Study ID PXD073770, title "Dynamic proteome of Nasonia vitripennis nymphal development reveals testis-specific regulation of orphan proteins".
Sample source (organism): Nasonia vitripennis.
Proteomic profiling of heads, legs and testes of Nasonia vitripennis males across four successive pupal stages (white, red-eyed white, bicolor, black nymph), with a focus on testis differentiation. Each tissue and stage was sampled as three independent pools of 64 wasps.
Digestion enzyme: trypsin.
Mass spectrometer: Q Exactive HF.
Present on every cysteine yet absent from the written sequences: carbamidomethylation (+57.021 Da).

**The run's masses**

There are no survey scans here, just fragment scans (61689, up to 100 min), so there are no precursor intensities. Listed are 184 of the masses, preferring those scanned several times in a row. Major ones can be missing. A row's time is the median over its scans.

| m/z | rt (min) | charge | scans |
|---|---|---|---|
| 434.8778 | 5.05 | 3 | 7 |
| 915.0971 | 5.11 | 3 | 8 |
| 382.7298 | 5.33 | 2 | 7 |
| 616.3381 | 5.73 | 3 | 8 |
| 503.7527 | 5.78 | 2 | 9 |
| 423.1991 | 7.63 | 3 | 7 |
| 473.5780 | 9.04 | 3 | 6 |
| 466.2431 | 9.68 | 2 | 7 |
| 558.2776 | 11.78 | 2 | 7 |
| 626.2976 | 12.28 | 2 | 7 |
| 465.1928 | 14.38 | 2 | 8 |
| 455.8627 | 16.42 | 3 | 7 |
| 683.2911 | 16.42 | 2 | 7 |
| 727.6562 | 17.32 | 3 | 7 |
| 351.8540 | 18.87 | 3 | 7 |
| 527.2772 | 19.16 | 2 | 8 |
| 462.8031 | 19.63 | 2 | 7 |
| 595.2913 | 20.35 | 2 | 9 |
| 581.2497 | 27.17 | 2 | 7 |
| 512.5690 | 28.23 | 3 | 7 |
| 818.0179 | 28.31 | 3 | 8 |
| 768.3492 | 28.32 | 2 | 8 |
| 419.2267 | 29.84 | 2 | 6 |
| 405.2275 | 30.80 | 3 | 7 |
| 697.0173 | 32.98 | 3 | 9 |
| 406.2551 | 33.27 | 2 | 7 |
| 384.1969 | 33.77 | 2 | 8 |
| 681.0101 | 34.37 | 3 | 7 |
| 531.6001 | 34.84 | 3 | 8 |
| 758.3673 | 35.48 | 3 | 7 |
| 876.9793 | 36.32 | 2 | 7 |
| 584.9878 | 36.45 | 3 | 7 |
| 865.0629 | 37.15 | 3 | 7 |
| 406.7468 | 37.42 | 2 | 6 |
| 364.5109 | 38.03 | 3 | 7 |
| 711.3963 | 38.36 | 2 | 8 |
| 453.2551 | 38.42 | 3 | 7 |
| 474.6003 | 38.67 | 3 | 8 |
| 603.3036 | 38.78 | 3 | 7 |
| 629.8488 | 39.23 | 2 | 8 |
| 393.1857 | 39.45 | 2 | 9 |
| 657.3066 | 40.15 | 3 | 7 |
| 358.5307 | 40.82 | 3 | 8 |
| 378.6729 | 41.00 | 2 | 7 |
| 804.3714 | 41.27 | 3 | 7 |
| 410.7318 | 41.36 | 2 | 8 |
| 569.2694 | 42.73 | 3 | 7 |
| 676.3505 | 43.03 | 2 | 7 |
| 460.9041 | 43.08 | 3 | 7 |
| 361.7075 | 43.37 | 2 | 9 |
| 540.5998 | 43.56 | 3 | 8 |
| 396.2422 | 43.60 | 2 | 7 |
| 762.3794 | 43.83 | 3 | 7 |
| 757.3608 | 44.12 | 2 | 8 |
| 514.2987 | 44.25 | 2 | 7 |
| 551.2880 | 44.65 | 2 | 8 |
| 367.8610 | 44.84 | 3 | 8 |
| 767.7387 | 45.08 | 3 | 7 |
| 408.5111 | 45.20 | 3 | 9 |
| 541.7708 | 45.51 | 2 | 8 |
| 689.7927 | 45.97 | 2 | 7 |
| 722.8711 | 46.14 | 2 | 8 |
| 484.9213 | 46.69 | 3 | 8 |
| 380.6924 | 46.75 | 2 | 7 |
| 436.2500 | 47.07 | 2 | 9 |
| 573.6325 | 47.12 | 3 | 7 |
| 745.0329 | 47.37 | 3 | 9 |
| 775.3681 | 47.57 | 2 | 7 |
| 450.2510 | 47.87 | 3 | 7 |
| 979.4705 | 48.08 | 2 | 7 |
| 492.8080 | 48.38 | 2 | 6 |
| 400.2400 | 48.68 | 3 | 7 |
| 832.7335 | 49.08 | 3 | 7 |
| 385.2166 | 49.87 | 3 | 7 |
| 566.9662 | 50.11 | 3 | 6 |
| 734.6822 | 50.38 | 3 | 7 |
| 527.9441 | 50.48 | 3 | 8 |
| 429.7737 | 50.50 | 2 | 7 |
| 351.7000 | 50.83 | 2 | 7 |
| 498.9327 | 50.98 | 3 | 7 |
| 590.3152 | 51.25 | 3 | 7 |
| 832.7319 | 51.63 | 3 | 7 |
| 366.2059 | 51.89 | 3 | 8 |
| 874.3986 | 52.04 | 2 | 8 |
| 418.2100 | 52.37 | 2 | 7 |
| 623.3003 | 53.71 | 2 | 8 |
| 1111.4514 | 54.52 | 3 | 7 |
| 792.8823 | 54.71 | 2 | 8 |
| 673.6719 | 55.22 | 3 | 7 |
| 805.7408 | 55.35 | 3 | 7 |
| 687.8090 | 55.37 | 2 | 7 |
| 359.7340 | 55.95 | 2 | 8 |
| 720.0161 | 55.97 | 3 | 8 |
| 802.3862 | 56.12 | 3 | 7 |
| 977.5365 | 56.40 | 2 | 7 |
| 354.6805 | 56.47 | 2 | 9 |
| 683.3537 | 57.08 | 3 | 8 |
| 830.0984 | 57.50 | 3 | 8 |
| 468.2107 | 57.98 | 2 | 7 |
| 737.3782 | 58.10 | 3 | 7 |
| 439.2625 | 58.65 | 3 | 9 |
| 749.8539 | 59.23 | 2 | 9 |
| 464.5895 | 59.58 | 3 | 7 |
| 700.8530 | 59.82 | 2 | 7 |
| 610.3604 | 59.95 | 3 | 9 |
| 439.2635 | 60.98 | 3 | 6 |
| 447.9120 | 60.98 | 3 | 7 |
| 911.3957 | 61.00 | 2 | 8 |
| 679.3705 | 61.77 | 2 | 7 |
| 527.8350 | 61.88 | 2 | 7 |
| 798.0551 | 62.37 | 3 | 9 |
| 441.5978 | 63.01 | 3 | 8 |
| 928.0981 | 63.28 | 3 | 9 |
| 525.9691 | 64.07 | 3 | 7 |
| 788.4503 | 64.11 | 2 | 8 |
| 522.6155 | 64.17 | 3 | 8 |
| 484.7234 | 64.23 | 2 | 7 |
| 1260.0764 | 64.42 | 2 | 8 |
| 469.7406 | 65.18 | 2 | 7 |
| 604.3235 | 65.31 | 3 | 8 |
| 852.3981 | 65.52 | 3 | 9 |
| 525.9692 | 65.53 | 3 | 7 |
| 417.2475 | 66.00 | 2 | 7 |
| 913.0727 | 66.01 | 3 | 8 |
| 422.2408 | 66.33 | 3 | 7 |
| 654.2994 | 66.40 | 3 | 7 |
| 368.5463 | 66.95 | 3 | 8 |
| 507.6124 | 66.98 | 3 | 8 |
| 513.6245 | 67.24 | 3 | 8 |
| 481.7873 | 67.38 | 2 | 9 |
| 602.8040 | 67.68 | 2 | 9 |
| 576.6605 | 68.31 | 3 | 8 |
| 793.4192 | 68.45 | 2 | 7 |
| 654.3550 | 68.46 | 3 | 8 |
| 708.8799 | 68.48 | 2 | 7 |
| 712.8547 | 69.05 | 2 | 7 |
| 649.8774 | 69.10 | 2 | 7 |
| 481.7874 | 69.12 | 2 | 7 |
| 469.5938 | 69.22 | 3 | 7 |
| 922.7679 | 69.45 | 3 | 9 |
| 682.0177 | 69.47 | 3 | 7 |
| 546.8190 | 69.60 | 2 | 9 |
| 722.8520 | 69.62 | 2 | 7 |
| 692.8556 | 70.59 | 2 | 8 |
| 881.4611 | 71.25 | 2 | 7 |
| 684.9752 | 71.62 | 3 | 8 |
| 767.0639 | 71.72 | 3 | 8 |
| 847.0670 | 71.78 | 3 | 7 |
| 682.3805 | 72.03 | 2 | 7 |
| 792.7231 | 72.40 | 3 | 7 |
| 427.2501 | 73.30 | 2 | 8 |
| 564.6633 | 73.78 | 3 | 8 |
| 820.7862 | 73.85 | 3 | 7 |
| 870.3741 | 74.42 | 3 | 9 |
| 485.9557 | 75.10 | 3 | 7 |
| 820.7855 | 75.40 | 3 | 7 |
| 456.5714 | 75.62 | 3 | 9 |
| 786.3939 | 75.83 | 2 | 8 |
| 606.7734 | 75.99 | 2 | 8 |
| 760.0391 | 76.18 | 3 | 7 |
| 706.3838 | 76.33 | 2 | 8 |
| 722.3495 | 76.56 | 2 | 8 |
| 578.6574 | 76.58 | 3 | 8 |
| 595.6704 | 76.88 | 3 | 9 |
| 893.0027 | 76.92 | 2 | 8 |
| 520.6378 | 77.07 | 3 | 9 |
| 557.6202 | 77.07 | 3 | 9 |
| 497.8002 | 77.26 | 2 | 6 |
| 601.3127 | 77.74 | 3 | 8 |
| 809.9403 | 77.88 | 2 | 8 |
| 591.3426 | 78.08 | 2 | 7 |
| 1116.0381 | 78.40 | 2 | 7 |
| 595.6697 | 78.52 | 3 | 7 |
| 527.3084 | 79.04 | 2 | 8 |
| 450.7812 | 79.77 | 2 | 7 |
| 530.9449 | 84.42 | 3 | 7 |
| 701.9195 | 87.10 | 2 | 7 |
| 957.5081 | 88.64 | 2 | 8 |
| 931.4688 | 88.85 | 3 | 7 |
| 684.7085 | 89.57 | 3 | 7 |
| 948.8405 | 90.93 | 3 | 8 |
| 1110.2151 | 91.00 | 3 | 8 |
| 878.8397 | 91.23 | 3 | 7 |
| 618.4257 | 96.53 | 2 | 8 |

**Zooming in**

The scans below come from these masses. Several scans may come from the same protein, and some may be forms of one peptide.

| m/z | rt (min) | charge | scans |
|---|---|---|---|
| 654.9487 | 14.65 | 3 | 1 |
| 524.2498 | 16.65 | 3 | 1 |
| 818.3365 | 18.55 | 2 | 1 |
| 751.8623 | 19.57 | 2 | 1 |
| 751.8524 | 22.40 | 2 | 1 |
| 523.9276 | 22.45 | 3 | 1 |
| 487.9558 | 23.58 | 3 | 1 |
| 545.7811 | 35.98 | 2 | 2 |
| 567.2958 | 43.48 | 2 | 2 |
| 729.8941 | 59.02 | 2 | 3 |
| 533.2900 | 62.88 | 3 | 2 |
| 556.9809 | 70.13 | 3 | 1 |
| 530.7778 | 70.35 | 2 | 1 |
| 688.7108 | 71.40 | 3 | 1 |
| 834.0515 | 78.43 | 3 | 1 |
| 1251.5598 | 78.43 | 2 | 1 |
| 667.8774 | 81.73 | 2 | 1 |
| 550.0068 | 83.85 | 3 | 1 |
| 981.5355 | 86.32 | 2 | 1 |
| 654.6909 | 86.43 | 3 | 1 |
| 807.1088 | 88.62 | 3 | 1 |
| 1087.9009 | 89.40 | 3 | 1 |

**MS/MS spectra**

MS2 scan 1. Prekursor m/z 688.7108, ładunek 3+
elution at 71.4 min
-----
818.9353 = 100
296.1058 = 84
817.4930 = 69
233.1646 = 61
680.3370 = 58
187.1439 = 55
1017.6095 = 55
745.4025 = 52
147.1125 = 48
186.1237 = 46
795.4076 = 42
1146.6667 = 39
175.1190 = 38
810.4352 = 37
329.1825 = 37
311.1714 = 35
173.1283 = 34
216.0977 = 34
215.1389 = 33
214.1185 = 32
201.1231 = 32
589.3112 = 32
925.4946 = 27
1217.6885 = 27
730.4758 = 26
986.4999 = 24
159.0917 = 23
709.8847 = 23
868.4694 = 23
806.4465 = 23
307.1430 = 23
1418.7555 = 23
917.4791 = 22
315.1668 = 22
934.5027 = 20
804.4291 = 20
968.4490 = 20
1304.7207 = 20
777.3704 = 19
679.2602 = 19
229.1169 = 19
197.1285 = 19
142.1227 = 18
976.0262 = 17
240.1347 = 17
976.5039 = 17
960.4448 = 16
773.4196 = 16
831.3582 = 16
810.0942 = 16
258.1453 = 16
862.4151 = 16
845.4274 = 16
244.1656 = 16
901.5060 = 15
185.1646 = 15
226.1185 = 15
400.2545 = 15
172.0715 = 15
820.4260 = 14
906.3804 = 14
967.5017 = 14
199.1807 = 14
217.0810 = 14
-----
Peak annotations:
* 175.1190 = y1
* 817.4930 = y7
* 1017.6095 = y9
* 1146.6667 = y10
* 1217.6885 = y11
* 1304.7207 = y12
* 1418.7555 = y13
* 709.8847 = y13++
* 745.4025 = y14++
* 818.9353 = y15++
* 868.4694 = y16++
* 925.4946 = y17++
* 976.0262 = y18++
* 215.1389 = b2
* 329.1825 = b3
* 810.4352 = y15-NH3++
* 967.5017 = y18-NH3++
* 197.1285 = b2-H2O
* 311.1714 = b3-H2O
* 187.1439 = a2
* 173.1283 = int. SL-CO
* 186.1237 = int. NV-CO
* 201.1231 = int. SL
* 214.1185 = int. NV
* 216.0977 = int. TN
* 217.0810 = int. ES
* 315.1668 = int. TNV
Top candidate: ITNVFANSAESLSSLNLKR
Match confidence: firm, 99%

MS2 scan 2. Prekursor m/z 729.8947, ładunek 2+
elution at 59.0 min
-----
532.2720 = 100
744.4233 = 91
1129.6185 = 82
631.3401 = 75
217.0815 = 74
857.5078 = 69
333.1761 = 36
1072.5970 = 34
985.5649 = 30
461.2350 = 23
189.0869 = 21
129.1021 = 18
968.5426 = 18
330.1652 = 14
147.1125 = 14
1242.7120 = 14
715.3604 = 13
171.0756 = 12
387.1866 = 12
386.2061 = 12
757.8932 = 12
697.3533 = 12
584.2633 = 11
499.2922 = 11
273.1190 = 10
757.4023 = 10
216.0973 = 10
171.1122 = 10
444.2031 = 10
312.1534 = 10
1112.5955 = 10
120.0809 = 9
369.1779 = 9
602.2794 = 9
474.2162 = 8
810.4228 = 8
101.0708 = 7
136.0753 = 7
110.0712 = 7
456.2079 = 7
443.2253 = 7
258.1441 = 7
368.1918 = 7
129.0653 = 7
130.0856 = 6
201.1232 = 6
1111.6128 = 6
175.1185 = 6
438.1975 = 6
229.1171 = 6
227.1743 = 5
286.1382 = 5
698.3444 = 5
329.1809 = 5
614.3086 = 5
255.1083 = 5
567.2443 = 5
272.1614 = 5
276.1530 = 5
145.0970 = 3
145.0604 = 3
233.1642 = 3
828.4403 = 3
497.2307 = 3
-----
Peak annotations:
* 147.1125 = y1
* 276.1530 = y2
* 333.1761 = y3
* 461.2350 = y4
* 532.2720 = y5
* 631.3401 = y6
* 744.4233 = y7
* 857.5078 = y8
* 985.5649 = y9
* 1072.5970 = y10
* 1129.6185 = y11
* 1242.7120 = y12
* 217.0815 = b2
* 330.1652 = b3
* 387.1866 = b4
* 474.2162 = b5
* 602.2794 = b6
* 715.3604 = b7
* 828.4403 = b8
* 129.1021 = y1-H2O
* 130.0856 = y1-NH3
* 258.1441 = y2-H2O
* 443.2253 = y4-H2O
* 444.2031 = y4-NH3
* 614.3086 = y6-NH3
* 968.5426 = y9-NH3
* 1111.6128 = y11-H2O
* 1112.5955 = y11-NH3
* 312.1534 = b3-H2O
* 369.1779 = b4-H2O
* 456.2079 = b5-H2O
* 584.2633 = b6-H2O
* 697.3533 = b7-H2O
* 189.0869 = a2
* 145.0604 = int. GS
* 171.1122 = int. LG
* 201.1232 = int. DL-CO
* 216.0973 = int. SQ
* 227.1743 = int. LL
* 229.1171 = int. DL
* 255.1083 = int. GSQ-H2O
* 273.1190 = int. GSQ
* 286.1382 = int. DLG
* 329.1809 = int. SQL
* 101.0708 = imm Q
Top candidate: TDLGSQLLVAQGEK
Match confidence: firm, 99%

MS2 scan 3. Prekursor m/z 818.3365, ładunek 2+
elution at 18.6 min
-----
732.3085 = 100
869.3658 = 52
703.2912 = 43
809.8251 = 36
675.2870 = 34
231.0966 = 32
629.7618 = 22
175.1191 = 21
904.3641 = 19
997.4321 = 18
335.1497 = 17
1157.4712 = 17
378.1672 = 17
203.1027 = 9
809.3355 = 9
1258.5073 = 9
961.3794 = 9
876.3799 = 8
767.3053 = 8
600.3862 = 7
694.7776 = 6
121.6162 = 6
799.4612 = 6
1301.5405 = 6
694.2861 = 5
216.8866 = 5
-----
Peak annotations:
* 175.1191 = y1
* 335.1497 = y2
* 675.2870 = y5
* 732.3085 = y6
* 869.3658 = y7
* 997.4321 = y8
* 1157.4712 = y9
* 1258.5073 = y10
* 629.7618 = y10++
* 703.2912 = y11++
* 231.0966 = b2
* 378.1672 = b3
* 767.3053 = b6
* 904.3641 = b7
* 961.3794 = b8
* 1301.5405 = b11
* 694.2861 = y11-H2O++
* 694.7776 = y11-NH3++
* 203.1027 = a2
* 809.3355 = prec-H2O++
* 809.8251 = prec-NH3++
Top candidate: TEFTCQHGPNECR
Match confidence: firm, 99%

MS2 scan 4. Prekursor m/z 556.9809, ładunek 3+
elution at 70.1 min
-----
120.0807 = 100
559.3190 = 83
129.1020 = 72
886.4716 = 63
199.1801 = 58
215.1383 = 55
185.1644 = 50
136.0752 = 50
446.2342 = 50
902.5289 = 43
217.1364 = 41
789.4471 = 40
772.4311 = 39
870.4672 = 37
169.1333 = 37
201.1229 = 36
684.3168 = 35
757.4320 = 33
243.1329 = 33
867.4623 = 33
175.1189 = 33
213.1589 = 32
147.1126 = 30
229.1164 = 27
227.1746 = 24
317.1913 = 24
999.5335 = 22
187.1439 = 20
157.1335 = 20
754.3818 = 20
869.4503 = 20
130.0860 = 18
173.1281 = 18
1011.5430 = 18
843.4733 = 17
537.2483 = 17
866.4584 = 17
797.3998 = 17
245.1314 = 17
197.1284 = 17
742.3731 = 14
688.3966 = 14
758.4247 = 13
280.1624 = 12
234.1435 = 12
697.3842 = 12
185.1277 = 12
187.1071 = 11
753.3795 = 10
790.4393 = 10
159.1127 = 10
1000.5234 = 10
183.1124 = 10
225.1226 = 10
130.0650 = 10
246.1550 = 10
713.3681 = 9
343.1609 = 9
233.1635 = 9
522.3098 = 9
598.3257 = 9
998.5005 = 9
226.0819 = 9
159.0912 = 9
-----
Peak annotations:
* 175.1189 = y1
* 246.1550 = y2
* 317.1913 = y3
* 446.2342 = y4
* 559.3190 = y5
* 280.1624 = y5++
* 772.4311 = y8
* 843.4733 = y9
* 229.1164 = b2
* 343.1609 = b3
* 1011.5430 = b10
* 201.1229 = a2
Top candidate: VENLKELAGGVLEAAR
Match confidence: firm, 99%

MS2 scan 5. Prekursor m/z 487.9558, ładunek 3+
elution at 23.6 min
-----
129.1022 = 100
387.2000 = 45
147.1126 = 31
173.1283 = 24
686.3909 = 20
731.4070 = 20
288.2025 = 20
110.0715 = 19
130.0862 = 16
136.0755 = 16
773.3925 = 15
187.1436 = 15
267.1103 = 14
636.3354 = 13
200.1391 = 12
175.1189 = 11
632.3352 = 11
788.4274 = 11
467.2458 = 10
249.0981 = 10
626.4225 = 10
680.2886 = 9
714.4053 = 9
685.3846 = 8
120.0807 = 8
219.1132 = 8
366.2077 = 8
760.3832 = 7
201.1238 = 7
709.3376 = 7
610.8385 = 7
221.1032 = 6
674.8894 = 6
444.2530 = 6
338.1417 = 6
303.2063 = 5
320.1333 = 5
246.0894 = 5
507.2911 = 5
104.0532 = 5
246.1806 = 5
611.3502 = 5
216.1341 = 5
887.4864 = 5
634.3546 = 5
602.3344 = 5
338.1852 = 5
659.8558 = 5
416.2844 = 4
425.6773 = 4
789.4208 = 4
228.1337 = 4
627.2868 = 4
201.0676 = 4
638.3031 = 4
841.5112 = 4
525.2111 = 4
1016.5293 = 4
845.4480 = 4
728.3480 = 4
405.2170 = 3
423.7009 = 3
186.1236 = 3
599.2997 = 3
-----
Peak annotations:
* 147.1126 = y1
* 246.1806 = y2
* 416.2844 = y4
* 626.4225 = y6
* 841.5112 = y8
* 610.8385 = y11++
* 674.8894 = y12++
* 467.2458 = b8++
* 129.1022 = y1-H2O
* 130.0862 = y1-NH3
* 110.0715 = imm H
Top candidate: IKNQHTNPLLGVK
Match confidence: firm, 99%

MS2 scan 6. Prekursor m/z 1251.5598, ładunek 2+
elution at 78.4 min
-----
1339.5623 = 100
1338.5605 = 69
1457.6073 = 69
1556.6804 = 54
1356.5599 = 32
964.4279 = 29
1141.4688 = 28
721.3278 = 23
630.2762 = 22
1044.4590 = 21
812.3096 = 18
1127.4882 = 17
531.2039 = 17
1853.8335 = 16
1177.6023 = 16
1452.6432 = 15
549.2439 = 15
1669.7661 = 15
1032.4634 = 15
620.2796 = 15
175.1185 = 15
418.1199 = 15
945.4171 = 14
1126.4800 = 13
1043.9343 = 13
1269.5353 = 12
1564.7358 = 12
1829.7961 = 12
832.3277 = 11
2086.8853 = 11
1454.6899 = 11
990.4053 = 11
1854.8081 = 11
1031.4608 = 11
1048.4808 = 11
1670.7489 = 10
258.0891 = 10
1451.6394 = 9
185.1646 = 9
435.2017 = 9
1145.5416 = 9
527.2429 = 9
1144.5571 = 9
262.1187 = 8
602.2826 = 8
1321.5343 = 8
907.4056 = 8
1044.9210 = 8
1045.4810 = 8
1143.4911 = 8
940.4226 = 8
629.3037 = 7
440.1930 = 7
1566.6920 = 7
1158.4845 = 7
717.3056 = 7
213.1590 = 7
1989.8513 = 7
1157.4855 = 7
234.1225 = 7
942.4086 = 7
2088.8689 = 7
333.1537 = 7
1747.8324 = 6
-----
Peak annotations:
* 812.3096 = y7
* 940.4226 = y8
* 1126.4800 = y10
* 1338.5605 = y12
* 1451.6394 = y13
* 1564.7358 = y14
* 262.1187 = b2
* 333.1537 = b3
* 1048.4808 = b9
* 1321.5343 = y12-NH3
* 629.3037 = b6-H2O
* 630.2762 = b6-NH3
* 1031.4608 = b9-NH3
* 1144.5571 = b10-NH3
* 234.1225 = a2
* 527.2429 = int. PDGEK
* 1032.4634 = b9-NH3 isotope
* 1127.4882 = y10 isotope
* 1339.5623 = y12 isotope
* 1452.6432 = y13 isotope
Top candidate: NFANTVCQLIPDGEKPSACSQY selected as M+3
Match confidence: fair, 65%
Not ruled out: NFANTVCQ[Deamidated]LIPDGEKPSACSQY selected as M+2, speculative, 15%; NFAN[Deamidated]TVCQLIPDGEKPSACSQY selected as M+2, speculative, 10%
Either deamidation, or the instrument picked a heavier isotope.

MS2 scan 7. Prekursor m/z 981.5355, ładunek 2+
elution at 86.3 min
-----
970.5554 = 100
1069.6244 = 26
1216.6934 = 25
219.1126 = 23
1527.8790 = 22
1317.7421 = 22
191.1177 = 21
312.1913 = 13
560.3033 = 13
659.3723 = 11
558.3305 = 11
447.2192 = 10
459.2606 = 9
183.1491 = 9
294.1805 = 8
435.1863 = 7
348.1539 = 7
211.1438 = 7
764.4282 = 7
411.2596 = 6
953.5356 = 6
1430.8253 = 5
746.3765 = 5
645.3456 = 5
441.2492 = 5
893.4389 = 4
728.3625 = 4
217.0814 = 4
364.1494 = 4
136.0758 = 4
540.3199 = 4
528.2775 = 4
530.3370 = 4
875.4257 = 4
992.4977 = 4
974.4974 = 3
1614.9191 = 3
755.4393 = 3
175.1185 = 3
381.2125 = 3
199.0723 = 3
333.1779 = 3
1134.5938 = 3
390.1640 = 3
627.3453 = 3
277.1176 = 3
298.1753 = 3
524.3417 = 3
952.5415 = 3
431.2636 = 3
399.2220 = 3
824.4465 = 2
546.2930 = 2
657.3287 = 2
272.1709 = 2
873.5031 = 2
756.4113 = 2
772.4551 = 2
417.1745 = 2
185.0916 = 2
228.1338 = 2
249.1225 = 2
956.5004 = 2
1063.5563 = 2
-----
Peak annotations:
* 333.1779 = y3
* 447.2192 = y4
* 560.3033 = y5
* 659.3723 = y6
* 772.4551 = y7
* 873.5031 = y8
* 970.5554 = y9
* 1069.6244 = y10
* 1216.6934 = y11
* 1317.7421 = y12
* 1430.8253 = y13
* 1527.8790 = y14
* 1614.9191 = y15
* 219.1126 = b2
* 348.1539 = b3
* 435.1863 = b4
* 746.3765 = b7
* 893.4389 = b8
* 952.5415 = y9-H2O
* 953.5356 = y9-NH3
* 417.1745 = b4-H2O
* 728.3625 = b7-H2O
* 875.4257 = b8-H2O
* 974.4974 = b9-H2O
* 191.1177 = a2
* 183.1491 = int. PL-CO
* 185.0916 = int. SP
* 199.0723 = int. ES-H2O
* 211.1438 = int. PL
* 217.0814 = int. ES
* 228.1338 = int. IN
* 249.1225 = int. TF
* 277.1176 = int. FE
* 294.1805 = int. PLT-H2O
* 298.1753 = int. SPL
* 312.1913 = int. PLT
* 364.1494 = int. FES
* 399.2220 = int. SPLT
* 411.2596 = int. VPTI
* 459.2606 = int. PLTF
* 524.3417 = int. PTIVI
* 558.3305 = int. PLTFV
Top candidate: AFESPLTFVPTIVINGEK
Match confidence: firm, 99%

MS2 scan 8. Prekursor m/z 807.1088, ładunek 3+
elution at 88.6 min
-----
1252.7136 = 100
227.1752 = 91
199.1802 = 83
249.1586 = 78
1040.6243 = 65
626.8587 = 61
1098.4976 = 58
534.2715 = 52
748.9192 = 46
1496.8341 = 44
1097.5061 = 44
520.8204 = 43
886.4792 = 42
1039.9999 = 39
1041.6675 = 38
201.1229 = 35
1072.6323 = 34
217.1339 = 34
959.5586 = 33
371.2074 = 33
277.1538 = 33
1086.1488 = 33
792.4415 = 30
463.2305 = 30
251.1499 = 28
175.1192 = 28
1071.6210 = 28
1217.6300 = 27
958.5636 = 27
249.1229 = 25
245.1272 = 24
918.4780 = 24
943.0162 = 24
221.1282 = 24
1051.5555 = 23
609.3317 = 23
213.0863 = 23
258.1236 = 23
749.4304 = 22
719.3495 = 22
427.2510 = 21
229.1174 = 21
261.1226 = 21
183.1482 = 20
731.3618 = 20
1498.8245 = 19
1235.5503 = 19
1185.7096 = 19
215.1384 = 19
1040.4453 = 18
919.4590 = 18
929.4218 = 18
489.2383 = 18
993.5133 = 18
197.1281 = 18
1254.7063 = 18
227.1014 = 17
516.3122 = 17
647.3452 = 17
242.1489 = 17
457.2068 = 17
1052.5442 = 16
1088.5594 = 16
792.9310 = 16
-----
Peak annotations:
* 1040.6243 = y9
* 520.8204 = y9++
* 1252.7136 = y11
* 626.8587 = y11++
* 1496.8341 = y13
* 748.9192 = y13++
* 792.4415 = y14++
* 886.4792 = y16++
* 943.0162 = y17++
* 277.1538 = b2
* 463.2305 = b3
* 534.2715 = b4
* 647.3452 = b5
* 249.1586 = a2
* 371.2074 = int. LWA
* 457.2068 = int. PFPD
Top candidate: YLWALSTSPFPDPDIIKDVLK selected as M+1
Match confidence: good, 90%

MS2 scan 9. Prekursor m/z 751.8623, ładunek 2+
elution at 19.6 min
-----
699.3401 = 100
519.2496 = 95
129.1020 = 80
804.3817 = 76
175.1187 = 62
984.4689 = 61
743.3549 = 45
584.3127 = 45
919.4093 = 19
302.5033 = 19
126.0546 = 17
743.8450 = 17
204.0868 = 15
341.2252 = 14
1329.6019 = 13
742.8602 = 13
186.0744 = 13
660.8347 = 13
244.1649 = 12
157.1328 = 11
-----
Peak annotations:
* 175.1187 = y1
* 519.2496 = y4
* 804.3817 = y7
* 919.4093 = y8
* 341.2252 = b3
* 584.3127 = b5
* 699.3401 = b6
* 984.4689 = b9
* 157.1328 = a2
* 742.8602 = prec-H2O++
Top candidate: ALRQDDIGDNTER
Match confidence: good, 90%

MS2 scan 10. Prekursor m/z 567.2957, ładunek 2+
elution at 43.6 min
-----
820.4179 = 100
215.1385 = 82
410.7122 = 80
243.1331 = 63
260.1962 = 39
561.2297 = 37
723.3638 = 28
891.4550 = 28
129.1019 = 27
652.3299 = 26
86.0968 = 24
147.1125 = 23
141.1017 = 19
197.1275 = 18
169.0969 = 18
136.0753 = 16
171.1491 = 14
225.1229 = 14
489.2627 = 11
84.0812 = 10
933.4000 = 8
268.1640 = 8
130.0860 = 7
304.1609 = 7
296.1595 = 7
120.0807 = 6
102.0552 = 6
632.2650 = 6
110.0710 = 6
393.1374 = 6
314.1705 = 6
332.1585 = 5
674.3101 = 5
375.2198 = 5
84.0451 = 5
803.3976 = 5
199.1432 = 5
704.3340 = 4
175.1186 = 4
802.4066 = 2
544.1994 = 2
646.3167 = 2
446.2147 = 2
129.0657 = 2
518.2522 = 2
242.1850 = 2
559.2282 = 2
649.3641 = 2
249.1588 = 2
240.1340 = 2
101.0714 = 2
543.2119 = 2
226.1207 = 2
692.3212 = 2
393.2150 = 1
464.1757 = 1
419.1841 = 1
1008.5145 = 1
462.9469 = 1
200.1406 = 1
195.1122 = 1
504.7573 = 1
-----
Peak annotations:
* 147.1125 = y1
* 260.1962 = y2
* 375.2198 = y3
* 489.2627 = y4
* 652.3299 = y5
* 723.3638 = y6
* 820.4179 = y7
* 410.7122 = y7++
* 891.4550 = y8
* 243.1331 = b2
* 314.1705 = b3
* 129.1019 = y1-H2O
* 130.0860 = y1-NH3
* 242.1850 = y2-H2O
* 802.4066 = y7-H2O
* 803.3976 = y7-NH3
* 225.1229 = b2-H2O
* 296.1595 = b3-H2O
* 393.2150 = b4-H2O
* 102.0552 = a1
* 215.1385 = a2
* 141.1017 = int. AP-CO
* 169.0969 = int. AP
* 240.1340 = int. APA
* 332.1585 = int. PAY
* 393.1374 = int. YND
* 464.1757 = int. AYND
* 561.2297 = int. PAYND
* 674.3101 = int. PAYNDL
* 84.0451 = imm E-H2O
* 84.0812 = imm K-NH3
* 86.0968 = imm L/I
* 136.0753 = imm Y
Top candidate: ELAPAYNDLK
Match confidence: firm, 99%
Apparently also in the isolation window: VVNDWVDER, charge 2, m/z 566.27; its peaks: y1 175.1186, b2 199.1432, y2 304.1609, y3 419.1841, y4 518.2522, y5 704.3340, y7 933.4000

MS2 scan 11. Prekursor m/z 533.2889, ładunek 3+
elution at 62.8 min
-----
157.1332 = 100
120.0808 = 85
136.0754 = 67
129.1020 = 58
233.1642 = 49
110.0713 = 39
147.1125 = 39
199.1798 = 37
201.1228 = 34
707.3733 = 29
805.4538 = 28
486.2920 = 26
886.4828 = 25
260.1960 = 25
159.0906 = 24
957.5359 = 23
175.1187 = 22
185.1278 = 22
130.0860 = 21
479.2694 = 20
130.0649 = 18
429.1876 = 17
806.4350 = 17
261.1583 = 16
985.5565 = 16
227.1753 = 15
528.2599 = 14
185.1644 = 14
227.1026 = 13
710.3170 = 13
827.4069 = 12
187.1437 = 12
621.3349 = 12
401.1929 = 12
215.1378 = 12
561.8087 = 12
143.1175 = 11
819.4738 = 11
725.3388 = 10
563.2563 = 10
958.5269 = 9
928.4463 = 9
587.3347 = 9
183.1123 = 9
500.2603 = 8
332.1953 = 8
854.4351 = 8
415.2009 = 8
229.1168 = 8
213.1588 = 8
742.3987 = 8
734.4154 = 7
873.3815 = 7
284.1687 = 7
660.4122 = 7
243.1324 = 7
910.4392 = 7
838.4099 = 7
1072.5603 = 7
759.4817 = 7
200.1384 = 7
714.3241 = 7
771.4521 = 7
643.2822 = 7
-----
Peak annotations:
* 147.1125 = y1
* 260.1960 = y2
* 486.2920 = y4
* 587.3347 = y5
* 771.4521 = y7
* 886.4828 = y8
* 985.5565 = y9
* 561.8087 = y10++
* 707.3733 = y13++
* 185.1278 = b2
* 827.4069 = b8
* 129.1020 = y1-H2O
* 130.0860 = y1-NH3
* 157.1332 = a2
* 429.1876 = int. GSFH
* 110.0713 = imm H
* 120.0808 = imm F
Top candidate: AIGSFHVDAITPEIK
Match confidence: firm, 99%

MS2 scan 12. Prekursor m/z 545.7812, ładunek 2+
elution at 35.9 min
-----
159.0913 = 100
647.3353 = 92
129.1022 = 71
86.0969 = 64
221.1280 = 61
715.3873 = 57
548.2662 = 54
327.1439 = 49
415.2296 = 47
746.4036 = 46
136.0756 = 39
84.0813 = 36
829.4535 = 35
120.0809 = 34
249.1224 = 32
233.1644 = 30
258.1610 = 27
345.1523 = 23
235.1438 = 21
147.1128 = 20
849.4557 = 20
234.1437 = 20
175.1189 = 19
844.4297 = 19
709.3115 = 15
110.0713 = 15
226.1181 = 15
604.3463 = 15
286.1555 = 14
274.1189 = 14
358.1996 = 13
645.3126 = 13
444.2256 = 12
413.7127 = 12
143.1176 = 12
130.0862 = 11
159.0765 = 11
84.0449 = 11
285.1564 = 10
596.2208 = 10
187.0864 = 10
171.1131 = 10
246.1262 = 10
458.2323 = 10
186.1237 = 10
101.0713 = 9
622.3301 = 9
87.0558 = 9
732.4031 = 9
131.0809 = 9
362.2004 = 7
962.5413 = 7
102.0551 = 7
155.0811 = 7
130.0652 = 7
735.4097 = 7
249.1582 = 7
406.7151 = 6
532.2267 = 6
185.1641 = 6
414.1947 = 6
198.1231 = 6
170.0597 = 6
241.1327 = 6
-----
Peak annotations:
* 147.1128 = y1
* 234.1437 = y2
* 362.2004 = y3
* 548.2662 = y5
* 647.3353 = y6
* 746.4036 = y7
* 159.0765 = b2
* 345.1523 = b3
* 444.2256 = b4
* 129.1022 = y1-H2O
* 130.0862 = y1-NH3
* 458.2323 = y8-NH3++
* 327.1439 = b3-H2O
* 131.0809 = a2
* 414.1947 = int. VGEQ
* 84.0449 = imm E-H2O
* 84.0813 = imm K-NH3
* 101.0713 = imm Q
* 102.0551 = imm E
* 159.0913 = imm W
Top candidate: ASWVVGEQSK
Match confidence: firm, 99%

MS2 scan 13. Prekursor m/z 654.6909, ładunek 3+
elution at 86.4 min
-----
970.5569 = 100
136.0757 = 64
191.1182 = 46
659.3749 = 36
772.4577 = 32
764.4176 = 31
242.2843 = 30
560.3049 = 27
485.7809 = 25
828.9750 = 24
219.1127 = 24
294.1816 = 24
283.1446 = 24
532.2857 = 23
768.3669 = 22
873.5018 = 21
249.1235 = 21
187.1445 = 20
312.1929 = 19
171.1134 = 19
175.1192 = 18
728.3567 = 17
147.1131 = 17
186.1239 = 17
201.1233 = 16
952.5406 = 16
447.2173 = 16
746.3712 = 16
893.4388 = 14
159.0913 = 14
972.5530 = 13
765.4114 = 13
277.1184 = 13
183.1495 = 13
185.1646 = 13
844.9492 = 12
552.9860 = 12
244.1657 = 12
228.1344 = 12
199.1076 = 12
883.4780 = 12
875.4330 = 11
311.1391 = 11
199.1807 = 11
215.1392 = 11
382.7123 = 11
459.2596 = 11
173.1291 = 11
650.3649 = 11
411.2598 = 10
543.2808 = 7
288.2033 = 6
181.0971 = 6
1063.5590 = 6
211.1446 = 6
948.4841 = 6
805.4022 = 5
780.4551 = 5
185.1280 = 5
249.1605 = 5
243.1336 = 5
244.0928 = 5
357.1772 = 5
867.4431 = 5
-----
The same neutral mass as scan 7, in a different charge state and at about the same time. The peaks in common include that scan's b7, b8, y4, y5, y6, y7, y8 and y9.
Peak annotations:
* 147.1131 = y1
* 447.2173 = y4
* 560.3049 = y5
* 659.3749 = y6
* 772.4577 = y7
* 873.5018 = y8
* 970.5569 = y9
* 485.7809 = y9++
* 219.1127 = b2
* 746.3712 = b7
* 893.4388 = b8
* 543.2808 = y5-NH3
* 952.5406 = y9-H2O
* 650.3649 = y12-H2O++
* 728.3567 = b7-H2O
* 875.4330 = b8-H2O
* 191.1182 = a2
* 294.1816 = int. PLT-H2O
* 312.1929 = int. PLT
* 411.2598 = int. VPTI
* 459.2596 = int. PLTF
Top candidate: AFESPLTFVPTIVINGEK
Match confidence: firm, 99%

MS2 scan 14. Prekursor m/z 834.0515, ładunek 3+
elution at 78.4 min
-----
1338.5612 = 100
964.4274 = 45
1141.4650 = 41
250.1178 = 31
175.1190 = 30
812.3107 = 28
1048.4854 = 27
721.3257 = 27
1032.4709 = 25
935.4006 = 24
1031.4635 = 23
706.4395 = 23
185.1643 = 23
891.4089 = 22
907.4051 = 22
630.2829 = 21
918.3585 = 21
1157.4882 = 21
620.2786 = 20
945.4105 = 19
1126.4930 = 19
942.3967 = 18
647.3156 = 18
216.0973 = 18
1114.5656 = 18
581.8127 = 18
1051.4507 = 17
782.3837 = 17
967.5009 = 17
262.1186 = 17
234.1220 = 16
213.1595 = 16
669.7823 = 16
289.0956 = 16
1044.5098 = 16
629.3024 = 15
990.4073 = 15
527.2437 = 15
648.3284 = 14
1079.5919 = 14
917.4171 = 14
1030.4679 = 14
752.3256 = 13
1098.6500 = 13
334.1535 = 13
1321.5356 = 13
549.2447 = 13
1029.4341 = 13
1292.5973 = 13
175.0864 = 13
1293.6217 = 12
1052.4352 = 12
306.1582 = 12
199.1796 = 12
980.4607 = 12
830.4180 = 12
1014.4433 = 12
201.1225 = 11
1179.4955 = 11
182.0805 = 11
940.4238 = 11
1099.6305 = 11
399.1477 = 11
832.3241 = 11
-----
Peak annotations:
* 182.0805 = y1
* 940.4238 = y8
* 1126.4930 = y10
* 1338.5612 = y12
* 669.7823 = y12++
* 262.1186 = b2
* 647.3156 = b6
* 935.4006 = b8
* 1048.4854 = b9
* 1051.4507 = y9-H2O
* 1052.4352 = y9-NH3
* 1321.5356 = y12-NH3
* 629.3024 = b6-H2O
* 630.2829 = b6-NH3
* 1030.4679 = b9-H2O
* 1031.4635 = b9-NH3
* 234.1220 = a2
* 907.4051 = a8
* 399.1477 = int. PDGE
* 527.2437 = int. PDGEK
* 1032.4709 = b9-NH3 isotope
Top candidate: NFANTVCQLIPDGEKPSACSQY selected as M+1
Match confidence: good, 90%

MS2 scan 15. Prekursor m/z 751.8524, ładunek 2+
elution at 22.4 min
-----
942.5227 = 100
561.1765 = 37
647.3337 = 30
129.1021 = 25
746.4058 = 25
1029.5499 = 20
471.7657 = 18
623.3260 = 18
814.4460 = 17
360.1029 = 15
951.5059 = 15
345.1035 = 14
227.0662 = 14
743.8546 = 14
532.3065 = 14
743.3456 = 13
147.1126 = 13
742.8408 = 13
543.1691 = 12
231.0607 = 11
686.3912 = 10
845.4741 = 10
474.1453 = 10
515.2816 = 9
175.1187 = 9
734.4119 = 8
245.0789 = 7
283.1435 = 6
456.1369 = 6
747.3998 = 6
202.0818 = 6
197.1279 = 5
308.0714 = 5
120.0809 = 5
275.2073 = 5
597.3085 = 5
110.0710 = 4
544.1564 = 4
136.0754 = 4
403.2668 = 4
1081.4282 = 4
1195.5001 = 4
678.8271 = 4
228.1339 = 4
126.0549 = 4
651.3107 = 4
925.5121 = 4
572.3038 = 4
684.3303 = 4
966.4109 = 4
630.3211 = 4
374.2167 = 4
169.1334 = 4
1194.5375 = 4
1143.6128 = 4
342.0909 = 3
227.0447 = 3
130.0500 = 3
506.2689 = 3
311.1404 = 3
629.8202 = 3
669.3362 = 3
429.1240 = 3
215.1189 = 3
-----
Peak annotations:
* 147.1126 = y1
* 275.2073 = y2
* 403.2668 = y3
* 532.3065 = y4
* 647.3337 = y5
* 746.4058 = y6
* 845.4741 = y7
* 942.5227 = y8
* 471.7657 = y8++
* 1029.5499 = y9
* 515.2816 = y9++
* 1143.6128 = y10
* 572.3038 = y10++
* 629.8202 = y11++
* 130.0500 = b1
* 245.0789 = b2
* 360.1029 = b3
* 474.1453 = b4
* 561.1765 = b5
* 129.1021 = y1-H2O
* 925.5121 = y8-NH3
* 506.2689 = y9-H2O++
* 678.8271 = y12-NH3++
* 227.0662 = b2-H2O
* 342.0909 = b3-H2O
* 456.1369 = b4-H2O
* 543.1691 = b5-H2O
* 544.1564 = b5-NH3
* 742.8408 = prec-H2O++
* 743.3456 = prec-NH3++
* 169.1334 = int. PV-CO
* 197.1279 = int. PV
* 202.0818 = int. NS
* 231.0607 = int. DD
* 345.1035 = int. DDN
* 630.3211 = y11++ isotope
Top candidate: [Acetyl]-SDDNSPVVDEQKK
Match confidence: firm, 99%
Apparently also in the isolation window: FYNQHQQALQAR, charge 2, m/z 752.38; its peaks: y1 175.1187, b2 311.1404, y3 374.2167, y6 686.3912, y7 814.4460, y8 951.5059

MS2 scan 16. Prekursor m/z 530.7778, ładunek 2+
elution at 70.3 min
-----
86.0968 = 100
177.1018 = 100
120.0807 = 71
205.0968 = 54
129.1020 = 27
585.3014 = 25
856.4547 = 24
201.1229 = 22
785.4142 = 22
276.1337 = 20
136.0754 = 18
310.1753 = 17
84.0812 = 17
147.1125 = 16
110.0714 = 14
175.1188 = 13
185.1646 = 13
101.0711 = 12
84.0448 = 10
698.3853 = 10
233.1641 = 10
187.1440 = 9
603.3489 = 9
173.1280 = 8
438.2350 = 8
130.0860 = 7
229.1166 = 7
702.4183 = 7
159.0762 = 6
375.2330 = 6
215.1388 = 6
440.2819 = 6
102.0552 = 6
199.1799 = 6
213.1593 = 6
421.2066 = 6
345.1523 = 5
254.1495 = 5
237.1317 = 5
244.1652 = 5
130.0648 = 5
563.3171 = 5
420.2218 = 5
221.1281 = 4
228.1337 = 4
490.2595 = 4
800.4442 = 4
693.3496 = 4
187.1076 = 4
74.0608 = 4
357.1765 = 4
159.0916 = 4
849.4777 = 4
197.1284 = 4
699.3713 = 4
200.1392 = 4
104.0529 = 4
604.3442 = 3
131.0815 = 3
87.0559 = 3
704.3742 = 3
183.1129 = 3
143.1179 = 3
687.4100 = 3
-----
Peak annotations:
* 147.1125 = y1
* 310.1753 = y2
* 438.2350 = y3
* 585.3014 = y4
* 698.3853 = y5
* 785.4142 = y6
* 856.4547 = y7
* 205.0968 = b2
* 276.1337 = b3
* 129.1020 = y1-H2O
* 130.0860 = y1-NH3
* 421.2066 = y3-NH3
* 420.2218 = y7-NH3++
* 345.1523 = b4-H2O
* 177.1018 = a2
* 131.0815 = int. AS-CO
* 159.0762 = int. AS
* 173.1280 = int. SI-CO
* 183.1129 = int. SI-H2O
* 201.1229 = int. SI
* 84.0448 = imm Q-NH3
* 84.0812 = imm K-NH3
* 86.0968 = imm L/I
* 101.0711 = imm Q
* 120.0807 = imm F
* 136.0754 = imm Y
Top candidate: GFASIFQYK
Match confidence: firm, 99%

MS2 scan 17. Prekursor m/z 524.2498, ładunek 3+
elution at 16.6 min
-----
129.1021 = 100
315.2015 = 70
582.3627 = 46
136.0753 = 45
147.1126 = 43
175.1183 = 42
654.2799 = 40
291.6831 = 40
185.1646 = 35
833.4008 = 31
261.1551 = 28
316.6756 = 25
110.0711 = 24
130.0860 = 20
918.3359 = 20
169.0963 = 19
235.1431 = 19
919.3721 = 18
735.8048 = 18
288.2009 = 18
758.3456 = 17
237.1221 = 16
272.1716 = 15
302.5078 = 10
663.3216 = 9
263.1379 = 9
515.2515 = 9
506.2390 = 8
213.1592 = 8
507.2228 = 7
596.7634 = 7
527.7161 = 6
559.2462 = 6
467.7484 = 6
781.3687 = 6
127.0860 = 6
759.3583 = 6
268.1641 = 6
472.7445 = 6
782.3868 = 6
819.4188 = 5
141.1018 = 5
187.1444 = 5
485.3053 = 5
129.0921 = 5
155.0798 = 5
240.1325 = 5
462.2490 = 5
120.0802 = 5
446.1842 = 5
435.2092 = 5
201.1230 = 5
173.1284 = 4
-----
Peak annotations:
* 147.1126 = y1
* 315.2015 = y3
* 485.3053 = y5
* 582.3627 = y6
* 291.6831 = y6++
* 559.2462 = b6
* 918.3359 = b9
* 129.1021 = y1-H2O
* 130.0860 = y1-NH3
* 201.1230 = y2-NH3
* 240.1325 = int. APA
* 268.1641 = int. PAV
Top candidate: GGKSDNEDDAPAVPAK
Match confidence: good, 90%

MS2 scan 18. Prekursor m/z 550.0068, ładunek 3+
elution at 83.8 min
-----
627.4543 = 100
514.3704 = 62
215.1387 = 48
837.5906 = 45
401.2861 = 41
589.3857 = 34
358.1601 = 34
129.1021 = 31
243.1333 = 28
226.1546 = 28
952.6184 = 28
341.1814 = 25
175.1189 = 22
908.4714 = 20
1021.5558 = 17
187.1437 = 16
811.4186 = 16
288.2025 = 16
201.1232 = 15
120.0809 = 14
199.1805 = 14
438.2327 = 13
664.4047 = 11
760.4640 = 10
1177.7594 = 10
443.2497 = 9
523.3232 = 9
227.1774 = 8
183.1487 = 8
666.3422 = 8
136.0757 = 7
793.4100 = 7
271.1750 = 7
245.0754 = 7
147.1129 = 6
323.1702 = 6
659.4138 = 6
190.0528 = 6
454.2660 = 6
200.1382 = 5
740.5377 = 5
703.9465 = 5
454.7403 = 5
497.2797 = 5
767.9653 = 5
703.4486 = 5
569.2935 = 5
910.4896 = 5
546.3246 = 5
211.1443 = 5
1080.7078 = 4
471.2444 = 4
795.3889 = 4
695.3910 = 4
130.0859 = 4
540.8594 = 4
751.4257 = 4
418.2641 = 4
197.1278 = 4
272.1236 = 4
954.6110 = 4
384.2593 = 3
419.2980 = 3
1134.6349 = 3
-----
Peak annotations:
* 175.1189 = y1
* 288.2025 = y2
* 401.2861 = y3
* 514.3704 = y4
* 627.4543 = y5
* 740.5377 = y6
* 837.5906 = y7
* 419.2980 = y7++
* 952.6184 = y8
* 1080.7078 = y9
* 540.8594 = y9++
* 1177.7594 = y10
* 589.3857 = y10++
* 767.9653 = y13++
* 243.1333 = b2
* 358.1601 = b3
* 471.2444 = b4
* 811.4186 = b7
* 908.4714 = b8
* 454.7403 = b8++
* 1021.5558 = b9
* 1134.6349 = b10
* 271.1750 = y2-NH3
* 384.2593 = y3-NH3
* 793.4100 = b7-H2O
* 215.1387 = a2
* 443.2497 = a4
* 183.1487 = int. IP-CO
* 199.1805 = int. IL-CO
* 211.1443 = int. IP
* 226.1546 = int. PK
* 227.1774 = int. IL
* 245.0754 = int. ED
* 341.1814 = int. PKD
* 438.2327 = int. PKDP
* 454.2660 = int. DIPK
* 664.4047 = int. PKDPIL
Top candidate: LEDIPKDPILLLLR
Match confidence: firm, 99%

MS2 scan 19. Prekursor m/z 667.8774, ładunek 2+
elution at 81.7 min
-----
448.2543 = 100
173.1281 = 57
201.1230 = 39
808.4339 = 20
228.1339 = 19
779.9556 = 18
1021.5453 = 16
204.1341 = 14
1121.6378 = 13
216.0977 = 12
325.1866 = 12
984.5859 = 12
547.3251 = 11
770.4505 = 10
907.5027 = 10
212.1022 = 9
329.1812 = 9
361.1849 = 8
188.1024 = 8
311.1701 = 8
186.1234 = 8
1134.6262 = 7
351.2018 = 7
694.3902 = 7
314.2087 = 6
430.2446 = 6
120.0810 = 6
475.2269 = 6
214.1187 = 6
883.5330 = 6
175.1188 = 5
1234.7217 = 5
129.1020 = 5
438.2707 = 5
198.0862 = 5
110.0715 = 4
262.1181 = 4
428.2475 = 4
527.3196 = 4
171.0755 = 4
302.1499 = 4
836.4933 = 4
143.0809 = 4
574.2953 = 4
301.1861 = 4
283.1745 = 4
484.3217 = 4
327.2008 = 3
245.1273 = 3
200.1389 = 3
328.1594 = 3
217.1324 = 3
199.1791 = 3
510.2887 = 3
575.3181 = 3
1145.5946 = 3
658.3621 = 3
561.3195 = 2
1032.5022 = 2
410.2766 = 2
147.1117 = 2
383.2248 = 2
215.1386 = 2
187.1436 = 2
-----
Peak annotations:
* 147.1117 = y1
* 204.1341 = y2
* 351.2018 = y3
* 448.2543 = y4
* 547.3251 = y5
* 694.3902 = y6
* 808.4339 = y7
* 907.5027 = y8
* 1021.5453 = y9
* 1134.6262 = y10
* 201.1230 = b2
* 314.2087 = b3
* 428.2475 = b4
* 527.3196 = b5
* 129.1020 = y1-H2O
* 186.1234 = y2-H2O
* 430.2446 = y4-H2O
* 510.2887 = b5-NH3
* 173.1281 = a2
* 200.1389 = int. IN-CO
* 214.1187 = int. NV
* 217.1324 = int. PF-CO
* 228.1339 = int. IN
* 245.1273 = int. PF
* 262.1181 = int. NF
* 302.1499 = int. PFG
* 327.2008 = int. INV
* 328.1594 = int. NVN
* 361.1849 = int. VNF
* 475.2269 = int. NVNF
* 120.0810 = imm F
Top candidate: SIINVNFVPFGK
Match confidence: firm, 99%
Apparently also in the isolation window: NTLLPNILHTIGQTPLVR, charge 3, m/z 667.39; its peaks: y1 175.1188, b2 216.0977, b3 329.1812, y4 484.3217, y7 770.4505, y8 883.5330, y9 984.5859, y10 1121.6378, y11 1234.7217

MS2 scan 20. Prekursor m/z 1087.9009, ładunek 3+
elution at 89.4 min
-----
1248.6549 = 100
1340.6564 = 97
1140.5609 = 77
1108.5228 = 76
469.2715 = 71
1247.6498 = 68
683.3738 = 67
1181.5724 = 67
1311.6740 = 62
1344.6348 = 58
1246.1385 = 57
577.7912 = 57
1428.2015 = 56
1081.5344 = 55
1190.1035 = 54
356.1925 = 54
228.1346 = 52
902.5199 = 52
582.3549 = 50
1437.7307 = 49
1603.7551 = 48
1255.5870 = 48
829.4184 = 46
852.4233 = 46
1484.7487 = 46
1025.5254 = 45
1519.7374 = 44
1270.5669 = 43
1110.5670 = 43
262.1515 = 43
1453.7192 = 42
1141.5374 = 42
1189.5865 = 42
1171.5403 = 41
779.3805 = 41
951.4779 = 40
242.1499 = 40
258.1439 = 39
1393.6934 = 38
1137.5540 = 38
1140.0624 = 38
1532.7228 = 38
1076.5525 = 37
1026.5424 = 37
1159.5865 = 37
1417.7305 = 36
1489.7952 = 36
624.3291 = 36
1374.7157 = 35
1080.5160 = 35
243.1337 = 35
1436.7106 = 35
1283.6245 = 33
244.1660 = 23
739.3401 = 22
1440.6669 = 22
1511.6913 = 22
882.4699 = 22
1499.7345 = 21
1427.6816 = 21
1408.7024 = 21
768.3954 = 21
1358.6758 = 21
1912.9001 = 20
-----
Peak annotations:
* 262.1515 = y2
* 739.3401 = y6
* 852.4233 = y7
* 951.4779 = y8
* 1080.5160 = y9
* 1181.5724 = y10
* 1344.6348 = y11
* 1532.7228 = y13
* 1603.7551 = y14
* 1340.6564 = y24++
* 228.1346 = b2
* 356.1925 = b3
* 469.2715 = b4
* 582.3549 = b5
* 1427.6816 = y12-H2O
* 1190.1035 = y21-H2O++
* 1283.6245 = y23-NH3++
* 258.1439 = int. VAS
Top candidate: NLQLLPDAIKENPIVASTYTEVINTFDSR
Match confidence: good, 90%

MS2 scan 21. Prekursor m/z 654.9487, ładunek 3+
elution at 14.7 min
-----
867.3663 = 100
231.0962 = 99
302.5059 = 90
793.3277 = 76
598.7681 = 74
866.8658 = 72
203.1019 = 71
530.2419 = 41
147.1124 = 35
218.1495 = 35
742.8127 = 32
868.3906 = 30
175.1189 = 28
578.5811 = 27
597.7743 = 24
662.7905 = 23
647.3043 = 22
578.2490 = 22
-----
Against scan 3, this peptide measures about 327.17 Da heavier. Shared peaks include scan 3's b2 and y1. Shifted by that mass, divided by the ion's charge: that scan's y10++ to 793.3277 (y13++ here), y11++ to 866.8658 (y14++ here).
Peak annotations:
* 175.1189 = y1
* 530.2419 = y9++
* 598.7681 = y10++
* 662.7905 = y11++
* 742.8127 = y12++
* 793.3277 = y13++
* 866.8658 = y14++
* 578.2490 = y14+++
* 231.0962 = b2
* 203.1019 = a2
* 578.5811 = y14+++ isotope
* 867.3663 = y14++ isotope
Top candidate: TEFTCQHGPNECRGNR
Match confidence: good, 90%

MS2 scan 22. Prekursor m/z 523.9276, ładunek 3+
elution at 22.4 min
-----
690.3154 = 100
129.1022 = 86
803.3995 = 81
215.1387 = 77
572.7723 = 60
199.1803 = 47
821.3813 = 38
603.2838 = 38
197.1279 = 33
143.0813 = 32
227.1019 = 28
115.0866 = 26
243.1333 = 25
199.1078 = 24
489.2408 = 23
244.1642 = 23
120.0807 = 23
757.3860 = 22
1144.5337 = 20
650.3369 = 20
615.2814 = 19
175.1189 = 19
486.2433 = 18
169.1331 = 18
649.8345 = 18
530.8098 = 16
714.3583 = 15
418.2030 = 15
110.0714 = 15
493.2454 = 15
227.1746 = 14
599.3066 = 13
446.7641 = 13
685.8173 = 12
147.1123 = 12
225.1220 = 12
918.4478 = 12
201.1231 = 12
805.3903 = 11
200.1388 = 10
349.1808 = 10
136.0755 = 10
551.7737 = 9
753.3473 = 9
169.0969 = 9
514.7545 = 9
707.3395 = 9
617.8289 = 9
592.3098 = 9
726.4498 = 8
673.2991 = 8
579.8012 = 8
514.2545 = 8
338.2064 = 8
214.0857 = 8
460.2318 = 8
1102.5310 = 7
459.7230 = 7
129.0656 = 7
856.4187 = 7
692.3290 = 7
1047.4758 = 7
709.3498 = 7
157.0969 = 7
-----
Peak annotations:
* 175.1189 = y1
* 349.1808 = y3
* 486.2433 = y4
* 615.2814 = y5
* 714.3583 = y6
* 918.4478 = y8
* 459.7230 = y8++
* 1047.4758 = y9
* 1144.5337 = y10
* 572.7723 = y10++
* 685.8173 = y12++
* 200.1388 = b2
* 709.3498 = b7
* 856.4187 = b8
* 692.3290 = b7-NH3
* 110.0714 = imm H
* 120.0807 = imm F
Top candidate: KAPEPEGFVEHSSR
Match confidence: firm, 99%

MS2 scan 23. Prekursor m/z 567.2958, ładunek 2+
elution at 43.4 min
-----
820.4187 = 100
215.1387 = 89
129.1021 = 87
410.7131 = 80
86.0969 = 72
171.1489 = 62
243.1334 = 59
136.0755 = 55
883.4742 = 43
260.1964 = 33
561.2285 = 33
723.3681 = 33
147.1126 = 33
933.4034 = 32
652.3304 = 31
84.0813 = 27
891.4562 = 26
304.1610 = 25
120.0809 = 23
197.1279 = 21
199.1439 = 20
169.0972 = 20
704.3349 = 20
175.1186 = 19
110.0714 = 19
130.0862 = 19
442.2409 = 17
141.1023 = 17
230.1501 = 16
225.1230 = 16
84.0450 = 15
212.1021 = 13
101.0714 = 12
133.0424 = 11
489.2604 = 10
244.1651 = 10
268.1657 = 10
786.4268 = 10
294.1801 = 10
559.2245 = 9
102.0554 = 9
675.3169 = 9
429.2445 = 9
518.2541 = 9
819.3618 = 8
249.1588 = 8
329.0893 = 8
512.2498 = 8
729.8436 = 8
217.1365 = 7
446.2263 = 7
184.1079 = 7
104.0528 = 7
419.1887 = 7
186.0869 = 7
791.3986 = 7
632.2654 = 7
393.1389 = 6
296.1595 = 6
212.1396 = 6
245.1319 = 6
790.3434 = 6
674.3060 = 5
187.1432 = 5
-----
Same precursor as scan 10 and at about the same time. The peaks in common include that scan's b2, y1, y2, y5, y6, y7, y7++ and y8.
Peak annotations:
* 147.1126 = y1
* 260.1964 = y2
* 652.3304 = y5
* 723.3681 = y6
* 820.4187 = y7
* 410.7131 = y7++
* 891.4562 = y8
* 243.1334 = b2
* 129.1021 = y1-H2O
* 130.0862 = y1-NH3
* 225.1230 = b2-H2O
* 296.1595 = b3-H2O
* 102.0554 = a1
* 215.1387 = a2
* 141.1023 = int. AP-CO
* 169.0972 = int. AP
* 393.1389 = int. YND
* 561.2285 = int. PAYND
* 84.0450 = imm E-H2O
* 84.0813 = imm K-NH3
* 86.0969 = imm L/I
* 136.0755 = imm Y
Top candidate: ELAPAYNDLK
Match confidence: firm, 99%
Apparently also in the isolation window: VVNDWVDER, charge 2, m/z 566.27; its peaks: y1 175.1186, b2 199.1439, y2 304.1610, y3 419.1887, y4 518.2541, y5 704.3349, y6 819.3618, y7 933.4034

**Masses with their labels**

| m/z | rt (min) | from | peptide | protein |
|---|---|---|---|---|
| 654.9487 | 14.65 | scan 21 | TEFTCQHGPNECRGNR | Gamma-interferon inducible lysosomal thiol reductase (A0A7M7LLQ4) |
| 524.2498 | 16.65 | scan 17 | GGKSDNEDDAPAVPAK | High mobility group protein I (A0A7M7PZQ4) |
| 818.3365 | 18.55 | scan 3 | TEFTCQHGPNECR | Gamma-interferon inducible lysosomal thiol reductase (A0A7M7LLQ4) |
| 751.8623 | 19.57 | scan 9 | ALRQDDIGDNTER | Vitellogenin domain-containing protein (A0A7M7GF21) |
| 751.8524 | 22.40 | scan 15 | [Acetyl]-SDDNSPVVDEQKK | High mobility group protein I (A0A7M7PZQ4) |
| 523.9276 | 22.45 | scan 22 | KAPEPEGFVEHSSR | Vitellogenin domain-containing protein (A0A7M7GF21) |
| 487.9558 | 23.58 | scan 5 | IKNQHTNPLLGVK | Vitellogenin domain-containing protein (A0A7M7GF21) |
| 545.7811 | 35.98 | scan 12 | ASWVVGEQSK | Gamma-interferon inducible lysosomal thiol reductase (A0A7M7LLQ4) |
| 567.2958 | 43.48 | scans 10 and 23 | ELAPAYNDLK | Gamma-interferon inducible lysosomal thiol reductase (A0A7M7LLQ4) |
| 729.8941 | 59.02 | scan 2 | TDLGSQLLVAQGEK | Gamma-interferon inducible lysosomal thiol reductase (A0A7M7LLQ4) |
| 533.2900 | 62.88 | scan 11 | AIGSFHVDAITPEIK | Vitellogenin domain-containing protein (A0A7M7GF21) |
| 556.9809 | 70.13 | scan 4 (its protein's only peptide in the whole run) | VENLKELAGGVLEAAR | Uncharacterized protein (A0A7M7IPT6) (rests on one peptide) |
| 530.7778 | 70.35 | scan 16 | GFASIFQYK | Vitellogenin domain-containing protein (A0A7M7GF21) |
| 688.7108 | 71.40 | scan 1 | ITNVFANSAESLSSLNLKR | Vitellogenin domain-containing protein (A0A7M7GF21) |
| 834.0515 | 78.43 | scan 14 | NFANTVCQLIPDGEKPSACSQY selected as M+1 | Gamma-interferon inducible lysosomal thiol reductase (A0A7M7LLQ4) |
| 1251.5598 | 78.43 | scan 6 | NFANTVCQLIPDGEKPSACSQY selected as M+3 (uncertain) | Gamma-interferon inducible lysosomal thiol reductase (A0A7M7LLQ4) |
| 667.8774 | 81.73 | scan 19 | SIINVNFVPFGK | Gamma-interferon inducible lysosomal thiol reductase (A0A7M7LLQ4) |
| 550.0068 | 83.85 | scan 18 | LEDIPKDPILLLLR | Vitellogenin domain-containing protein (A0A7M7GF21) |
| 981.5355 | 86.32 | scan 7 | AFESPLTFVPTIVINGEK | Gamma-interferon inducible lysosomal thiol reductase (A0A7M7LLQ4) |
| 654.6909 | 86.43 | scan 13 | AFESPLTFVPTIVINGEK | Gamma-interferon inducible lysosomal thiol reductase (A0A7M7LLQ4) |
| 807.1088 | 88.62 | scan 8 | YLWALSTSPFPDPDIIKDVLK selected as M+1 | Vitellogenin domain-containing protein (A0A7M7GF21) |
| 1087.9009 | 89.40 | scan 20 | NLQLLPDAIKENPIVASTYTEVINTFDSR | Vitellogenin domain-containing protein (A0A7M7GF21) |

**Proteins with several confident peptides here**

- Scans 1, 5, 8, 9, 11, 16, 18, 20 and 22: 9 peptides of Vitellogenin domain-containing protein (A0A7M7GF21). These scans cover residues 95-122, 126-153, 190-202, 247-275, 373-406 and 494-508 of its 879 residues.
- Scans 2, 3, 6, 7, 10, 12, 13, 14, 19, 21 and 23: 8 peptides of Gamma-interferon inducible lysosomal thiol reductase (100117923, A0A7M7LLQ4). These scans cover residues 46-77, 79-94, 157-170, 173-190 and 197-218 of its 218 residues.
- Scans 15 and 17: 2 peptides of High mobility group protein I (A0A7M7PZQ4). These scans cover residues 2-14 and 45-60 of its 113 residues.